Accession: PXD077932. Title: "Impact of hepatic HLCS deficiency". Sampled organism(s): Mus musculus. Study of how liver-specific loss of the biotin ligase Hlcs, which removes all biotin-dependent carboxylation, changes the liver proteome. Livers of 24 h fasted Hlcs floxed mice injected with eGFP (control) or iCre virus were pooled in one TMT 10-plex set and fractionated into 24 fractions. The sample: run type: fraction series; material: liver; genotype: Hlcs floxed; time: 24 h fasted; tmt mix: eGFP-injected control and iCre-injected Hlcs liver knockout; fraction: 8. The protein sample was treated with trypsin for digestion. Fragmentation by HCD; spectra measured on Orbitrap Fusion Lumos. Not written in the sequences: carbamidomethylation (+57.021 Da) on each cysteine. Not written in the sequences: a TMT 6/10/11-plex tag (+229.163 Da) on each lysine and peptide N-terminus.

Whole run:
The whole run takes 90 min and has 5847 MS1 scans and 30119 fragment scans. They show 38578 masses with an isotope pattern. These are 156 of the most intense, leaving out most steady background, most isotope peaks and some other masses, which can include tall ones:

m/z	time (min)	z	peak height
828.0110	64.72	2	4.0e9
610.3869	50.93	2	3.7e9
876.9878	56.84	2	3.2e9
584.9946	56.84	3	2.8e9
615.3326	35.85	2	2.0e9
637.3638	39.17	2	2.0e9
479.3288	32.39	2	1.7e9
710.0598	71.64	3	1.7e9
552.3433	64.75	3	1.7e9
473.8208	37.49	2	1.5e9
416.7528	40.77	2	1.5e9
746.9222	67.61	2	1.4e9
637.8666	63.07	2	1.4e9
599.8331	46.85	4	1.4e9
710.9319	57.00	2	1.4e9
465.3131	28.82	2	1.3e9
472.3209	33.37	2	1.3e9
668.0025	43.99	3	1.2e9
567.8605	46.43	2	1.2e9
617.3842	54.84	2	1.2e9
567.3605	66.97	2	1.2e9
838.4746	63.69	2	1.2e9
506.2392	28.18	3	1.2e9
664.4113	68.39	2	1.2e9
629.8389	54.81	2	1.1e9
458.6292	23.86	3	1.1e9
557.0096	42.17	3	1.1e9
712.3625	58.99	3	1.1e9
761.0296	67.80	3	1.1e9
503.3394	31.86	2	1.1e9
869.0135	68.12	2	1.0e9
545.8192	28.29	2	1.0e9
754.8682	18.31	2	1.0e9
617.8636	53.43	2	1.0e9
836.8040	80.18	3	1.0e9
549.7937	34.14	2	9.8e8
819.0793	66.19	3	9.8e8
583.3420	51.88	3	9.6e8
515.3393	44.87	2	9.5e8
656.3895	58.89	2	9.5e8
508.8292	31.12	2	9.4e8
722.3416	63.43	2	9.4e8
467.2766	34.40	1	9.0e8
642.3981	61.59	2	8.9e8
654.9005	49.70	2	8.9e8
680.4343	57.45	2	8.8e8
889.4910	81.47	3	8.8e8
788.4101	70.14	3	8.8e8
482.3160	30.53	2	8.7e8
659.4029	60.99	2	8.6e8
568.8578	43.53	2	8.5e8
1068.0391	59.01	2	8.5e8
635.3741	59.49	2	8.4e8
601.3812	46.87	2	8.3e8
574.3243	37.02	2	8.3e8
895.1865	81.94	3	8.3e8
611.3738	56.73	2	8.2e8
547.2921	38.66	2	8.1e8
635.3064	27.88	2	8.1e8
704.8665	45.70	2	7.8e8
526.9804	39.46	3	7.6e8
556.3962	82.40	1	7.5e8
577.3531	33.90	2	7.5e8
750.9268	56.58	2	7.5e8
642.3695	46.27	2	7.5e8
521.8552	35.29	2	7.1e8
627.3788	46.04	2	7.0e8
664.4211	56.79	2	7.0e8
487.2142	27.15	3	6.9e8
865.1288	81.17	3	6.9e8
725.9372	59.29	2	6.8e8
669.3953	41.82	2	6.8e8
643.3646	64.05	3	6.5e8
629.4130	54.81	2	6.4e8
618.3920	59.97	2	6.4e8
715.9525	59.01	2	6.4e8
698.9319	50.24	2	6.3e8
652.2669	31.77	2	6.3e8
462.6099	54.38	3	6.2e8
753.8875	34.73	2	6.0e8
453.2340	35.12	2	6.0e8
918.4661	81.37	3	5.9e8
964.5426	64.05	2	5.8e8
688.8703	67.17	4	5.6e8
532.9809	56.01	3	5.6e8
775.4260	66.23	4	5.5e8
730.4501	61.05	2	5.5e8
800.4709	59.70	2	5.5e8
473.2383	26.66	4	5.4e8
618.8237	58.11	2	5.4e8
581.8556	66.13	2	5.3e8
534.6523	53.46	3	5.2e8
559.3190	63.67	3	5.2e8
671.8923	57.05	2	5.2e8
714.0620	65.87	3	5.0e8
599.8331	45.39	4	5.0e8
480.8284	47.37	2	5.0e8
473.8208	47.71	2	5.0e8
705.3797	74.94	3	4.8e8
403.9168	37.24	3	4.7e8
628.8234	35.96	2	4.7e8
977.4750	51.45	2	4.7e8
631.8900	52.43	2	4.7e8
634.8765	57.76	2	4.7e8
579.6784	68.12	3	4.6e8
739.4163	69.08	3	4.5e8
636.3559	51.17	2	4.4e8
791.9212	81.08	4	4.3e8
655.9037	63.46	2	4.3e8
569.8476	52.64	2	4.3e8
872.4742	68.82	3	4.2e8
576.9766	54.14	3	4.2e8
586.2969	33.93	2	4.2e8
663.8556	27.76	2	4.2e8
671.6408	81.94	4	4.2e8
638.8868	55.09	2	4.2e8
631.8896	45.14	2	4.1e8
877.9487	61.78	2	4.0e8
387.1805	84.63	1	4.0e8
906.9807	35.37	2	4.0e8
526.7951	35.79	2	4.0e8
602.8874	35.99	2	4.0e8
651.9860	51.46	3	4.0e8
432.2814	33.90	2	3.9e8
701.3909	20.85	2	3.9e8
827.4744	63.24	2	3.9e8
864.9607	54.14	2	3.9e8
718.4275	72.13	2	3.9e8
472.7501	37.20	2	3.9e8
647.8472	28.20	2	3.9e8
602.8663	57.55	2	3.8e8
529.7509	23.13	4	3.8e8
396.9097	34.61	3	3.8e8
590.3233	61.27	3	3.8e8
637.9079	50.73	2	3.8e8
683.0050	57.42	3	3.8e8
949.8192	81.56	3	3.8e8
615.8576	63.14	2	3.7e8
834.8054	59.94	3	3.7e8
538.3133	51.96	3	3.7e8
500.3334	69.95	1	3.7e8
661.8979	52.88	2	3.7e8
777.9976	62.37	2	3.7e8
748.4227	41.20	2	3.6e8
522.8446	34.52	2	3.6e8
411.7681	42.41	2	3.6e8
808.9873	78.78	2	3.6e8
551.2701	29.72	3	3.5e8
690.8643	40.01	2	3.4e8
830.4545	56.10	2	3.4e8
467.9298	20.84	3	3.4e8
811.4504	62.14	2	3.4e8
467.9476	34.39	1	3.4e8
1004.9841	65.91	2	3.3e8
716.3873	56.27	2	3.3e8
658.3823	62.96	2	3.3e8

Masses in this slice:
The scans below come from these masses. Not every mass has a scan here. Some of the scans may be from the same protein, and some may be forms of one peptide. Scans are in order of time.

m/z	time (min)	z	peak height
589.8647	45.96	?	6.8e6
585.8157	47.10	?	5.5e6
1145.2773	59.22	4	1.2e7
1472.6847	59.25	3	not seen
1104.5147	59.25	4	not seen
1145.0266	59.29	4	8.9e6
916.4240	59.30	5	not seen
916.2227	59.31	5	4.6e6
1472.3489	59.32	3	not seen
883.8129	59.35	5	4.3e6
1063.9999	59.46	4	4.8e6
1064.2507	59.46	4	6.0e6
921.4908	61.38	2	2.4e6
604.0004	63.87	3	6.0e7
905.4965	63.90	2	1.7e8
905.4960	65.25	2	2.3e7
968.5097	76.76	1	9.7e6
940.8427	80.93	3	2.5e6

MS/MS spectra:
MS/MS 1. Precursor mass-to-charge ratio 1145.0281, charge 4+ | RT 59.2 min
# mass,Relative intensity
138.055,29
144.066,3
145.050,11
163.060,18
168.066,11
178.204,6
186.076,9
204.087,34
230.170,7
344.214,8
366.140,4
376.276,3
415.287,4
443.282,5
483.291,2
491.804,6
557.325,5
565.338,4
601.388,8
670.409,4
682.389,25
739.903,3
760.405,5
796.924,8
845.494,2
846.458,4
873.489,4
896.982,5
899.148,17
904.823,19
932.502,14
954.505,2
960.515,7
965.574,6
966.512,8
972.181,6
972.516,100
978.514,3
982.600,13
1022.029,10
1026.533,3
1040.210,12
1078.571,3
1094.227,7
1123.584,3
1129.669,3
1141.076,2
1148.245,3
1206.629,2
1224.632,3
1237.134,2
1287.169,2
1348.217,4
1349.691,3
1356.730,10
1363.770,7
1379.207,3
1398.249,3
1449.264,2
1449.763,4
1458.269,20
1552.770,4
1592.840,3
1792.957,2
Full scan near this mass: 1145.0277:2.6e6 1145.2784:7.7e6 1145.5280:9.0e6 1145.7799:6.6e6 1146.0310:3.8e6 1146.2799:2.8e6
Annotated peaks: 138.055 = oxonium HexNAc fragment, 144.066 = oxonium HexNAc fragment, 168.066 = oxonium HexNAc-2H2O, 186.076 = oxonium HexNAc-H2O, 204.087 = oxonium HexNAc, 230.170 = whole tag, 344.214 = b1, 366.140 = oxonium HexHexNAc, 376.276 = y1, 415.287 = a2, 443.282 = b2, 483.291 = y6-NH3++, 491.804 = y6++, 557.325 = b3, 565.338 = y7++, 601.388 = y3, 670.409 = b4, 682.389 = y9++, 739.903 = y10++, 796.924 = y11++, 846.458 = y12++, 896.982 = y13++, 904.823 = Y0+++, 965.574 = y6-NH3, 972.516 = Y1+++, 978.514 = y14++, 982.600 = y6, 1022.029 = y15++, 1040.210 = Y2+++, 1078.571 = y16++, 1094.227 = Y3+++, 1129.669 = y7, 1148.245 = Y4+++, 1349.691 = b10, 1356.730 = Y0++, 1363.770 = y9, 1458.269 = Y1++, 1592.840 = y11, 1792.957 = y13
ID: NVNISYTVNDSFFPQRPQK plus an N-glycan of composition HexNAc2Hex9 (+1864.634 Da), site not determined
Probability: 90%
From: Carboxylesterase 3A (Ces3a, Q63880)

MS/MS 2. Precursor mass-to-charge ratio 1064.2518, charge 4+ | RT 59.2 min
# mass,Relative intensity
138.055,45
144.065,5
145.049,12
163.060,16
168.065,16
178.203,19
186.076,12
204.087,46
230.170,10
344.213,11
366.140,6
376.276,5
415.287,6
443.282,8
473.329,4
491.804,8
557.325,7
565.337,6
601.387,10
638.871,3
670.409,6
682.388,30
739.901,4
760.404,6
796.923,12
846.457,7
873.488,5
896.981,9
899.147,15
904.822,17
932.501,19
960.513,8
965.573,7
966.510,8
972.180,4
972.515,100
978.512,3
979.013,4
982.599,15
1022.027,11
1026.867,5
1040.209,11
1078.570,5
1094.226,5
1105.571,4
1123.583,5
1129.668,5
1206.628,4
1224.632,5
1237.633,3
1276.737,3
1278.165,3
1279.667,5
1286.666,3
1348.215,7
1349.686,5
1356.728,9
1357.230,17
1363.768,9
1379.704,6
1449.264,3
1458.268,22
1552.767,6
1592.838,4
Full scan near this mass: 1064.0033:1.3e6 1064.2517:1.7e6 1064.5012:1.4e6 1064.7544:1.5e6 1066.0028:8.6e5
Annotated peaks: -
ID: unidentified

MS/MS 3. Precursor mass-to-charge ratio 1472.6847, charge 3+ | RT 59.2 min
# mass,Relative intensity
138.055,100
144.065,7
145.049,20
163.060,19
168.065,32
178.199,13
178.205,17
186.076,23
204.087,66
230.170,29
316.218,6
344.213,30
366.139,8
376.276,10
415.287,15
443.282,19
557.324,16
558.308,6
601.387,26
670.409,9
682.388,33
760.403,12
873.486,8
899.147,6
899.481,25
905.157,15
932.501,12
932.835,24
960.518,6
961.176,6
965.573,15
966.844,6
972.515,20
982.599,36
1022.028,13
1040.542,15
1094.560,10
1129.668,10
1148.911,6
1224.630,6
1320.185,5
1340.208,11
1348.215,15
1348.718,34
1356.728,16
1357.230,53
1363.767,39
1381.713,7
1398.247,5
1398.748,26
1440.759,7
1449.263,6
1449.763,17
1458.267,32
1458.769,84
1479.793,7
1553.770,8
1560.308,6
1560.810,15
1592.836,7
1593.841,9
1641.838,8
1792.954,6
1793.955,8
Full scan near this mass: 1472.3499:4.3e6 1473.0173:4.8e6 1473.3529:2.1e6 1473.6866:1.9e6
Annotated peaks: -
ID: unassigned

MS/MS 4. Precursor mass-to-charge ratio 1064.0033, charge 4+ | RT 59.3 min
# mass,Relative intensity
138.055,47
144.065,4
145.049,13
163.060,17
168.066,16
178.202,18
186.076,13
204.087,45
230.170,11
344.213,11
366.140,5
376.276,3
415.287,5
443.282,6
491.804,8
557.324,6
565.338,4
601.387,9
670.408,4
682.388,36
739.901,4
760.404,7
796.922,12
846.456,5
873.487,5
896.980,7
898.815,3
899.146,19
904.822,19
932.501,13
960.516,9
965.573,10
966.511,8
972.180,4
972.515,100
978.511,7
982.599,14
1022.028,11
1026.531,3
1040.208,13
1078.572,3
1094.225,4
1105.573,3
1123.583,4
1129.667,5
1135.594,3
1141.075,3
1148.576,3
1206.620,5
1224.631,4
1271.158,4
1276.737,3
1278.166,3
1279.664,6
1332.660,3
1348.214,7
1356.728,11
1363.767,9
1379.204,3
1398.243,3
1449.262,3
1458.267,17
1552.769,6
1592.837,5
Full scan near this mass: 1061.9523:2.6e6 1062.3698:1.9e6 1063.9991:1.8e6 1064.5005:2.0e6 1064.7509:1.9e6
Annotated peaks: 138.055 = oxonium HexNAc fragment, 144.065 = oxonium HexNAc fragment, 168.066 = oxonium HexNAc-2H2O, 186.076 = oxonium HexNAc-H2O, 204.087 = oxonium HexNAc, 230.170 = whole tag, 344.213 = b1, 366.140 = oxonium HexHexNAc, 376.276 = y1, 415.287 = a2, 443.282 = b2, 491.804 = y6++, 557.324 = b3, 565.338 = y7++, 601.387 = y3, 670.408 = b4, 682.388 = y9++, 739.901 = y10++, 796.922 = y11++, 846.456 = y12++, 896.980 = y13++, 904.822 = Y0+++, 965.573 = y6-NH3, 972.515 = Y1+++, 978.511 = y14++, 982.599 = y6, 1022.028 = y15++, 1040.208 = Y2+++, 1078.572 = y16++, 1094.225 = Y3+++, 1129.667 = y7, 1135.594 = y17++, 1276.737 = y8, 1332.660 = b10-NH3, 1356.728 = Y0++, 1363.767 = y9, 1458.267 = Y1++, 1592.837 = y11
ID: NVNISYTVNDSFFPQRPQK + an N-glycan of composition HexNAc2Hex7 (+1540.529 Da) (site open)
Probability: 90%
From: Carboxylesterase 3A (Ces3a, Q63880)

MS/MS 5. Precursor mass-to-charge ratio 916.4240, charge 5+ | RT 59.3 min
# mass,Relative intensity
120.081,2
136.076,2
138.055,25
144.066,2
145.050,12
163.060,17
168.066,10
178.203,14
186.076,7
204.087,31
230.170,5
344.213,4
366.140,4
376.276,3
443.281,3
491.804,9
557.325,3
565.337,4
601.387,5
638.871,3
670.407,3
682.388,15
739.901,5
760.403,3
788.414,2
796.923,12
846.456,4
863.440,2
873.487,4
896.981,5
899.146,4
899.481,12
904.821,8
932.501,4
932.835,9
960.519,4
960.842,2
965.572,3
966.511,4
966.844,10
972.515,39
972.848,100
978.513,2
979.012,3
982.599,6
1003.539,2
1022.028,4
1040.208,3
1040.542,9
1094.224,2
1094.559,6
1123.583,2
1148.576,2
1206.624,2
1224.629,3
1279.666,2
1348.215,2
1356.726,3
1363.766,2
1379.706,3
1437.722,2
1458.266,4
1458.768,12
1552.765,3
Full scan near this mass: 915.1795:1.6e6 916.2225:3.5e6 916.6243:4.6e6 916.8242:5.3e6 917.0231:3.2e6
Annotated peaks: -
ID: no reliable match

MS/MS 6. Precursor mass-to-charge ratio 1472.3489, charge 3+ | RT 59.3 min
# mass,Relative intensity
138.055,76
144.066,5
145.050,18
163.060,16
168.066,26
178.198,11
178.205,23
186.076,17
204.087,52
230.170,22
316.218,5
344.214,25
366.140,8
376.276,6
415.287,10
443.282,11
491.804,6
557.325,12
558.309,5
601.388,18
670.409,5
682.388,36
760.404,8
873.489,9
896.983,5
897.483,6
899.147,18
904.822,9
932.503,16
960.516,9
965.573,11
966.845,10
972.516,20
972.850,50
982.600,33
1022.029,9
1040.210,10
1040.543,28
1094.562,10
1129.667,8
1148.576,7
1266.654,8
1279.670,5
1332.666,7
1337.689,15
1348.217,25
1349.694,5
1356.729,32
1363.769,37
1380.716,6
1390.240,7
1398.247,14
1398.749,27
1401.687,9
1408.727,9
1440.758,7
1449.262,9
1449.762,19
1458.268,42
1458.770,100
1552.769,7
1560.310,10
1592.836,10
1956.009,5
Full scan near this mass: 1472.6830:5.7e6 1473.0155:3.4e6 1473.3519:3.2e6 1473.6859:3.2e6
Annotated peaks: 138.055 = oxonium HexNAc fragment, 144.066 = oxonium HexNAc fragment, 168.066 = oxonium HexNAc-2H2O, 186.076 = oxonium HexNAc-H2O, 204.087 = oxonium HexNAc, 230.170 = whole tag, 316.218 = a1, 344.214 = b1, 366.140 = oxonium HexHexNAc, 376.276 = y1, 415.287 = a2, 443.282 = b2, 491.804 = y6++, 557.325 = b3, 601.388 = y3, 670.409 = b4, 682.388 = y9++, 896.983 = y13++, 897.483 = y13++ isotope, 904.822 = Y0+++, 965.573 = y6-NH3, 972.516 = Y1+++, 972.850 = Y1+++ isotope, 982.600 = y6, 1022.029 = y15++, 1040.210 = Y2+++, 1040.543 = Y2+++ isotope, 1129.667 = y7, 1332.666 = b10-NH3, 1349.694 = b10, 1356.729 = Y0++, 1363.769 = y9, 1458.268 = Y1++, 1458.770 = Y1++ isotope, 1592.836 = y11
ID: NVNISYTVNDSFFPQRPQK and an N-glycan of composition HexNAc2Hex8 (+1702.581 Da), position not fixed by the fragments
Probability: 90%
From: Carboxylesterase 3A (Ces3a, Q63880)

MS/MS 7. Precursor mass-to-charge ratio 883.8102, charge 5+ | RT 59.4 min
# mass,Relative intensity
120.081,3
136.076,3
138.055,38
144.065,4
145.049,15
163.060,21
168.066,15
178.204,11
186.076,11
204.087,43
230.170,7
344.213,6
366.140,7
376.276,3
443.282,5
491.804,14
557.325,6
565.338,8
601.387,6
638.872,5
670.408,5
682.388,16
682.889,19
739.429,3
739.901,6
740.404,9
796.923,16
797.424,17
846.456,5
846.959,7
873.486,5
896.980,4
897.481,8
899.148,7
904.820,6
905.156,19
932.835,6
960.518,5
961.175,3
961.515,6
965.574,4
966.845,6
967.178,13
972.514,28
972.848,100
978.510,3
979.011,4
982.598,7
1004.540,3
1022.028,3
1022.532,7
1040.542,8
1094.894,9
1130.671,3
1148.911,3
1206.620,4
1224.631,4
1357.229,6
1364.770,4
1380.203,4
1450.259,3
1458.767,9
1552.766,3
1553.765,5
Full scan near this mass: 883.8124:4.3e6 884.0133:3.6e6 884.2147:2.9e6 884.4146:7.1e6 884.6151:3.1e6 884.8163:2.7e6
Annotated peaks: 120.081 = immonium F, 136.076 = immonium Y, 138.055 = oxonium HexNAc fragment, 144.065 = oxonium HexNAc fragment, 168.066 = oxonium HexNAc-2H2O, 186.076 = oxonium HexNAc-H2O, 204.087 = oxonium HexNAc, 230.170 = whole tag, 344.213 = b1, 366.140 = oxonium HexHexNAc, 376.276 = y1, 443.282 = b2, 491.804 = y6++, 557.325 = b3, 565.338 = y7++, 601.387 = y3, 638.872 = y8++, 670.408 = b4, 682.388 = y9++, 682.889 = y9++ isotope, 739.429 = b5-H2O, 739.901 = y10++, 740.404 = y10++ isotope, 796.923 = y11++, 797.424 = y11++ isotope, 846.456 = y12++, 846.959 = y12++ isotope, 896.980 = y13++, 897.481 = y13++ isotope, 904.820 = Y0+++, 905.156 = Y0+++ isotope, 965.574 = y6-NH3, 972.514 = Y1+++, 978.510 = y14++, 979.011 = y14++ isotope, 982.598 = y6, 1022.028 = y15++
ID: NVNISYTVNDSFFPQRPQK, carrying an N-glycan of composition HexNAc2Hex8 (+1702.581 Da) at an undetermined site
Probability: 90%
From: Carboxylesterase 3A (Ces3a, Q63880)

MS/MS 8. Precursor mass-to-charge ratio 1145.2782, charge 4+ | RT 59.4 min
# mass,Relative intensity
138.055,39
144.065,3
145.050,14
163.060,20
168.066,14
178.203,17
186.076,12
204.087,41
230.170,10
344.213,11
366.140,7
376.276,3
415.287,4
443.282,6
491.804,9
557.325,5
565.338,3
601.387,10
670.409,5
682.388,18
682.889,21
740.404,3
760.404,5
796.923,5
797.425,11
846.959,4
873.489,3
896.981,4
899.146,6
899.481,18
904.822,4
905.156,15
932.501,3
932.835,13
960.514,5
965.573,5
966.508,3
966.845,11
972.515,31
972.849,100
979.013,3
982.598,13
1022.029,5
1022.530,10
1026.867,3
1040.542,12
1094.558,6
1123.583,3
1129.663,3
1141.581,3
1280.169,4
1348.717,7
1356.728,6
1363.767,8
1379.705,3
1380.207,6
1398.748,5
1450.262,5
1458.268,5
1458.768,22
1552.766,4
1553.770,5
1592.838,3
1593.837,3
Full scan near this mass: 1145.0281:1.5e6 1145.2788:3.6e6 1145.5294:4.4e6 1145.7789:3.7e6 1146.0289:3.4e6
Annotated peaks: -
ID: unassigned

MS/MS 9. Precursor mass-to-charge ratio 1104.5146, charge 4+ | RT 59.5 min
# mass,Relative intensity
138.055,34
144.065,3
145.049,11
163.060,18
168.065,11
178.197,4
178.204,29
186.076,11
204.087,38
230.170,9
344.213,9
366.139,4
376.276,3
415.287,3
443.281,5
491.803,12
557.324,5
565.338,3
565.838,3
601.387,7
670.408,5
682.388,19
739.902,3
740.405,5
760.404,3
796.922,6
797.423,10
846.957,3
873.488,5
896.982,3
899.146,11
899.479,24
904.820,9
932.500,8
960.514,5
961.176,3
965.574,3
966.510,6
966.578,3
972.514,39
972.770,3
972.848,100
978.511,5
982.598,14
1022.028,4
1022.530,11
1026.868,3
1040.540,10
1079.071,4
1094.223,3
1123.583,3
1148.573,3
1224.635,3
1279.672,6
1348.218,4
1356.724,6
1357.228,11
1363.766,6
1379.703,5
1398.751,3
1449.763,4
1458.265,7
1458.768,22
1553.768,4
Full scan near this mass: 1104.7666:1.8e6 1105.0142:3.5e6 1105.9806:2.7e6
Annotated peaks: 138.055 = oxonium HexNAc fragment, 144.065 = oxonium HexNAc fragment, 168.065 = oxonium HexNAc-2H2O, 186.076 = oxonium HexNAc-H2O, 204.087 = oxonium HexNAc, 230.170 = whole tag, 344.213 = b1, 366.139 = oxonium HexHexNAc, 376.276 = y1, 415.287 = a2, 443.281 = b2, 491.803 = y6++, 557.324 = b3, 565.338 = y7++, 565.838 = y7++ isotope, 601.387 = y3, 670.408 = b4, 682.388 = y9++, 739.902 = y10++, 796.922 = y11++, 797.423 = y11++ isotope, 896.982 = y13++, 904.820 = Y0+++, 965.574 = y6-NH3, 966.578 = y6-NH3 isotope, 972.514 = Y1+++, 972.848 = Y1+++ isotope, 978.511 = y14++, 982.598 = y6, 1022.028 = y15++, 1094.223 = Y3+++, 1356.724 = Y0++, 1357.228 = Y0++ isotope, 1363.766 = y9, 1458.265 = Y1++, 1458.768 = Y1++ isotope
ID: NVNISYTVNDSFFPQRPQK + an N-glycan of composition HexNAc2Hex8 (+1702.581 Da) (site open)
Probability: 90%
From: Carboxylesterase 3A (Ces3a, Q63880)

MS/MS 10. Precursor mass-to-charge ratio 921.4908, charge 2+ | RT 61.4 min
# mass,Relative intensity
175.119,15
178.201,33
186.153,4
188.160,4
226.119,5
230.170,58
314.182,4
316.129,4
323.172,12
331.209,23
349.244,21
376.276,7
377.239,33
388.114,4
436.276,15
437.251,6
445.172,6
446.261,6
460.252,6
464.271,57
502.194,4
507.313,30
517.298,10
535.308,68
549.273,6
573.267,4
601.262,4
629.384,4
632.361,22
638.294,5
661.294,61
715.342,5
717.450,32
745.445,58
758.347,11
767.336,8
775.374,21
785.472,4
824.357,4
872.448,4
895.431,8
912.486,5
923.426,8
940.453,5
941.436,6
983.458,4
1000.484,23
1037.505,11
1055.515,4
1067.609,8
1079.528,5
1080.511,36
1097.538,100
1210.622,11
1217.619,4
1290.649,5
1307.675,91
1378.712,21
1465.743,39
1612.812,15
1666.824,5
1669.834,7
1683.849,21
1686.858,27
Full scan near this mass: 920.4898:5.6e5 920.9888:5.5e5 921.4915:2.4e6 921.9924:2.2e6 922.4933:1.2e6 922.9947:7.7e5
Annotated peaks: 175.119 = y1, 226.119 = PQ internal, 230.170 = whole tag, 314.182 = y3-NH3, 316.129 = PW[Dioxidation] internal, 323.172 = PPQ internal, 331.209 = y3, 349.244 = a1, 377.239 = b1, 436.276 = a2, 445.172 = PW[Dioxidation]E internal, 446.261 = b2-H2O, 460.252 = y4, 464.271 = b2, 502.194 = PW[Dioxidation]EG internal, 507.313 = a3, 517.298 = b3-H2O, 535.308 = b3, 549.273 = y9++, 601.262 = PW[Dioxidation]EGV internal, 632.361 = b4, 638.294 = PPQPW[Dioxidation] internal, 661.294 = y5-NH3, 717.450 = a5, 745.445 = b5, 758.347 = y6-NH3, 767.336 = PPQPW[Dioxidation]E internal, 775.374 = y6, 912.486 = precursor-H2O++, 983.458 = y8-NH3, 1000.484 = y8, 1067.609 = b8, 1079.528 = y9-H2O, 1080.511 = y9-NH3, 1097.538 = y9, 1210.622 = y10, 1290.649 = y11-NH3, 1307.675 = y11, 1378.712 = y12, 1465.743 = y13
ID: FSAPLPPQPW[Dioxidation]EGVR
Probability: 90%
From: Carboxylesterase 3A (Ces3a, Q63880) (or a close relative)

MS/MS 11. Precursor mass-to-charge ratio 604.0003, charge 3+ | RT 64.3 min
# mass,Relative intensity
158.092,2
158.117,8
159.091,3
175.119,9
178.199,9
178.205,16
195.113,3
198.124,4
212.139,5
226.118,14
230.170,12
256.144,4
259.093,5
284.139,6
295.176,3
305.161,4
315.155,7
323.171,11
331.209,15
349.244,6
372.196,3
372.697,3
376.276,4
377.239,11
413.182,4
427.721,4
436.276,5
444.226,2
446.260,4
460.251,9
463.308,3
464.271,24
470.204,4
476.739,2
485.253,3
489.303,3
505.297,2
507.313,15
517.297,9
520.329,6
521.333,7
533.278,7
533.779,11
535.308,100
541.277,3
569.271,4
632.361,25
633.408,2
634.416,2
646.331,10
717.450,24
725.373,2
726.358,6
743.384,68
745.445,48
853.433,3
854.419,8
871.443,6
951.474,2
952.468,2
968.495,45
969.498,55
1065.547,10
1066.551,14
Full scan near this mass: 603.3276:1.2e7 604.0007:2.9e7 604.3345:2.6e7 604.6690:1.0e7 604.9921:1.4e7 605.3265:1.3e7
Relative to scan 10, the neutral mass is about 31.99 Da lighter. The peaks in common include scan 10's b1, b2, b3, b4, b5, y1, y3 and y4. Shifted by that mass, divided by the ion's charge: scan 10's y6 to 743.384, y8 to 968.495, y9 to 1065.547, y9++ to 533.278.
Annotated peaks: 158.092 = y1-NH3, 159.091 = immonium W, 175.119 = y1, 195.113 = PP internal, 198.124 = PQ-CO internal, 226.118 = PQ internal, 230.170 = whole tag, 256.144 = PW-CO internal, 284.139 = PW internal, 315.155 = y5-NH3++, 323.171 = PPQ internal, 331.209 = y3, 349.244 = a1, 372.196 = y6++, 377.239 = b1, 413.182 = PWE internal, 436.276 = a2, 446.260 = b2-H2O, 460.251 = y4, 464.271 = b2, 470.204 = PWEG internal, 507.313 = a3, 517.297 = b3-H2O, 533.278 = y9++, 535.308 = b3, 569.271 = PWEGV internal, 632.361 = b4, 646.331 = y5, 717.450 = a5, 725.373 = y6-H2O, 726.358 = y6-NH3, 743.384 = y6, 745.445 = b5, 853.433 = y7-H2O, 854.419 = y7-NH3, 871.443 = y7, 951.474 = y8-NH3, 968.495 = y8, 969.498 = y8 isotope, 1065.547 = y9
ID: FSAPLPPQPWEGVR
Probability: 99%
From: Carboxylesterase 3A (Ces3a, Q63880) (or a close relative)

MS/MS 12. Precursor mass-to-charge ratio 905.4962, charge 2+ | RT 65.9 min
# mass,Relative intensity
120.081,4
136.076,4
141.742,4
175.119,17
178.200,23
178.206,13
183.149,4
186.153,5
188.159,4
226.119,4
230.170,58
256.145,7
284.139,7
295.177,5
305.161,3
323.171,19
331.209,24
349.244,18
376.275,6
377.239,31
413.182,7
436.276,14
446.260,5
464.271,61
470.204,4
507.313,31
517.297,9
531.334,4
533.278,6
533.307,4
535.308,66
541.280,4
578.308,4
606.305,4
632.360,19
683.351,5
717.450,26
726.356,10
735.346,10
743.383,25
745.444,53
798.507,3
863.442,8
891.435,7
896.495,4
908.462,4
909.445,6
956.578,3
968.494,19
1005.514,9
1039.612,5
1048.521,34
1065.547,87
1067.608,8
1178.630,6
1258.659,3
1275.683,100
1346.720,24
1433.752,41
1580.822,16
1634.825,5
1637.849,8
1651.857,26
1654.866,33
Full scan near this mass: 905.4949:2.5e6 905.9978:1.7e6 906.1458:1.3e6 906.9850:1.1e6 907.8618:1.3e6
The same neutral mass as scan 11, at another charge, but 2 min later. Shared peaks include that scan's b4, b5, y1, y3, y6, y8, y9 and y9++.
Annotated peaks: 120.081 = immonium F, 175.119 = y1, 226.119 = PQ internal, 230.170 = whole tag, 256.145 = PW-CO internal, 284.139 = PW internal, 323.171 = PPQ internal, 331.209 = y3, 349.244 = a1, 377.239 = b1, 413.182 = PWE internal, 436.276 = a2, 446.260 = b2-H2O, 464.271 = b2, 470.204 = PWEG internal, 507.313 = a3, 517.297 = b3-H2O, 533.278 = y9++, 533.307 = PLPPQ internal, 535.308 = b3, 606.305 = PPQPW internal, 632.360 = b4, 717.450 = a5, 726.356 = y6-NH3, 735.346 = PPQPWE internal, 743.383 = y6, 745.444 = b5, 896.495 = precursor-H2O++, 968.494 = y8, 1039.612 = a8, 1048.521 = y9-NH3, 1065.547 = y9, 1067.608 = b8, 1178.630 = y10, 1258.659 = y11-NH3, 1275.683 = y11, 1346.720 = y12, 1433.752 = y13
ID: FSAPLPPQPWEGVR
Probability: 99%
From: Carboxylesterase 3A (Ces3a, Q63880) (or a close relative)

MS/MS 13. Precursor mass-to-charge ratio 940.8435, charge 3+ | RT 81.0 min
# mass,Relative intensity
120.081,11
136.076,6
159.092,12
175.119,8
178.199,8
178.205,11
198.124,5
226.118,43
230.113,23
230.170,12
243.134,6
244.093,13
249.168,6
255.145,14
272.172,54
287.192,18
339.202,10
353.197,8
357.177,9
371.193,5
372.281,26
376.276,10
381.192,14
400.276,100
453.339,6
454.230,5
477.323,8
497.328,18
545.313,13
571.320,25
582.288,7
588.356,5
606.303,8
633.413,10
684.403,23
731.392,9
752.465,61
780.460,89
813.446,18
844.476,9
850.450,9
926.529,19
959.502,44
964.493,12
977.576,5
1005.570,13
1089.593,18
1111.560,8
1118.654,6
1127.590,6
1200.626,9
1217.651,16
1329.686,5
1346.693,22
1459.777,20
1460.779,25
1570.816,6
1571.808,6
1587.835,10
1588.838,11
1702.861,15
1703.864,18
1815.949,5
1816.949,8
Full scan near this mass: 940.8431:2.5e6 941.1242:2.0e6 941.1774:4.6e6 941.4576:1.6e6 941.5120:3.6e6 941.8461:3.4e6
Annotated peaks: 136.076 = immonium Y, 159.092 = immonium W, 175.119 = y1, 198.124 = PQ-CO internal, 226.118 = PQ internal, 230.170 = whole tag, 243.134 = LE internal, 244.093 = N[Deamidated]Q internal, 255.145 = y2-NH3, 272.172 = y2, 287.192 = b1, 339.202 = PQL internal, 357.177 = QLN[Deamidated] internal, 371.193 = QLE internal, 372.281 = a2, 381.192 = PPW internal, 400.276 = b2, 454.230 = PQLN[Deamidated] internal, 497.328 = b3, 571.320 = y5, 582.288 = PQLN[Deamidated]Q internal, 606.303 = PPWPQ internal, 684.403 = y6, 752.465 = a5, 780.460 = b5, 813.446 = y7, 926.529 = y8, 977.576 = a7, 1005.570 = b7, 1089.593 = y9, 1118.654 = b8, 1200.626 = y10-NH3, 1217.651 = y10, 1346.693 = y11, 1459.777 = y12, 1460.779 = y12 isotope, 1570.816 = y13-NH3, 1571.808 = y13-NH3 isotope, 1587.835 = y13, 1588.838 = y13 isotope, 1702.861 = y14, 1703.864 = y14 isotope, 1815.949 = y15, 1816.949 = y15 isotope
ID: GLPPWPQLN[Deamidated]QLEQYLEIGLEPR
Probability: 95%
From: Carboxylesterase 3A (Ces3a, Q63880)

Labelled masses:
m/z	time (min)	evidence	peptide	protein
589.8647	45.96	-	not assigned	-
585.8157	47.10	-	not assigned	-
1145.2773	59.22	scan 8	not assigned	-
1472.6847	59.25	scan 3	not assigned	-
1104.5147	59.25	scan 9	NVNISYTVNDSFFPQRPQK plus an N-glycan of composition HexNAc2Hex8 (+1702.581 Da), site not determined	Ces3a
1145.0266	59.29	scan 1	NVNISYTVNDSFFPQRPQK, carrying an N-glycan of composition HexNAc2Hex9 (+1864.634 Da) at an undetermined site	Ces3a
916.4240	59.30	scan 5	not assigned	-
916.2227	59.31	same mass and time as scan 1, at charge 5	NVNISYTVNDSFFPQRPQK, carrying an N-glycan of composition HexNAc2Hex9 (+1864.634 Da) at an undetermined site	Ces3a
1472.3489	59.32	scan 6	NVNISYTVNDSFFPQRPQK with an N-glycan of composition HexNAc2Hex8 (+1702.581 Da) (unlocalised)	Ces3a
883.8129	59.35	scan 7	NVNISYTVNDSFFPQRPQK + an N-glycan of composition HexNAc2Hex8 (+1702.581 Da) (site open)	Ces3a
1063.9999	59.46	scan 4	NVNISYTVNDSFFPQRPQK with an N-glycan of composition HexNAc2Hex7 (+1540.529 Da) (unlocalised)	Ces3a
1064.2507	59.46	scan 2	not assigned	-
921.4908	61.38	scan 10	FSAPLPPQPW[Dioxidation]EGVR	Ces3a (or a close relative)
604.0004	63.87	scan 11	FSAPLPPQPWEGVR	Ces3a (or a close relative)
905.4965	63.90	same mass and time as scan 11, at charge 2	FSAPLPPQPWEGVR	Ces3a (or a close relative)
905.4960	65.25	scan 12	FSAPLPPQPWEGVR	Ces3a (or a close relative)
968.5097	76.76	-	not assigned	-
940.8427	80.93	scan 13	GLPPWPQLN[Deamidated]QLEQYLEIGLEPR	Ces3a

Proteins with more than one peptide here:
- Scans 1, 4, 6, 7, 9, 10, 11, 12 and 13: 3 peptides of Carboxylesterase 3A (Ces3a, Q63880). These scans cover residues 78-91, 309-327 and 513-534 of its 571 residues. 1 of the peptides could also come from a close relative.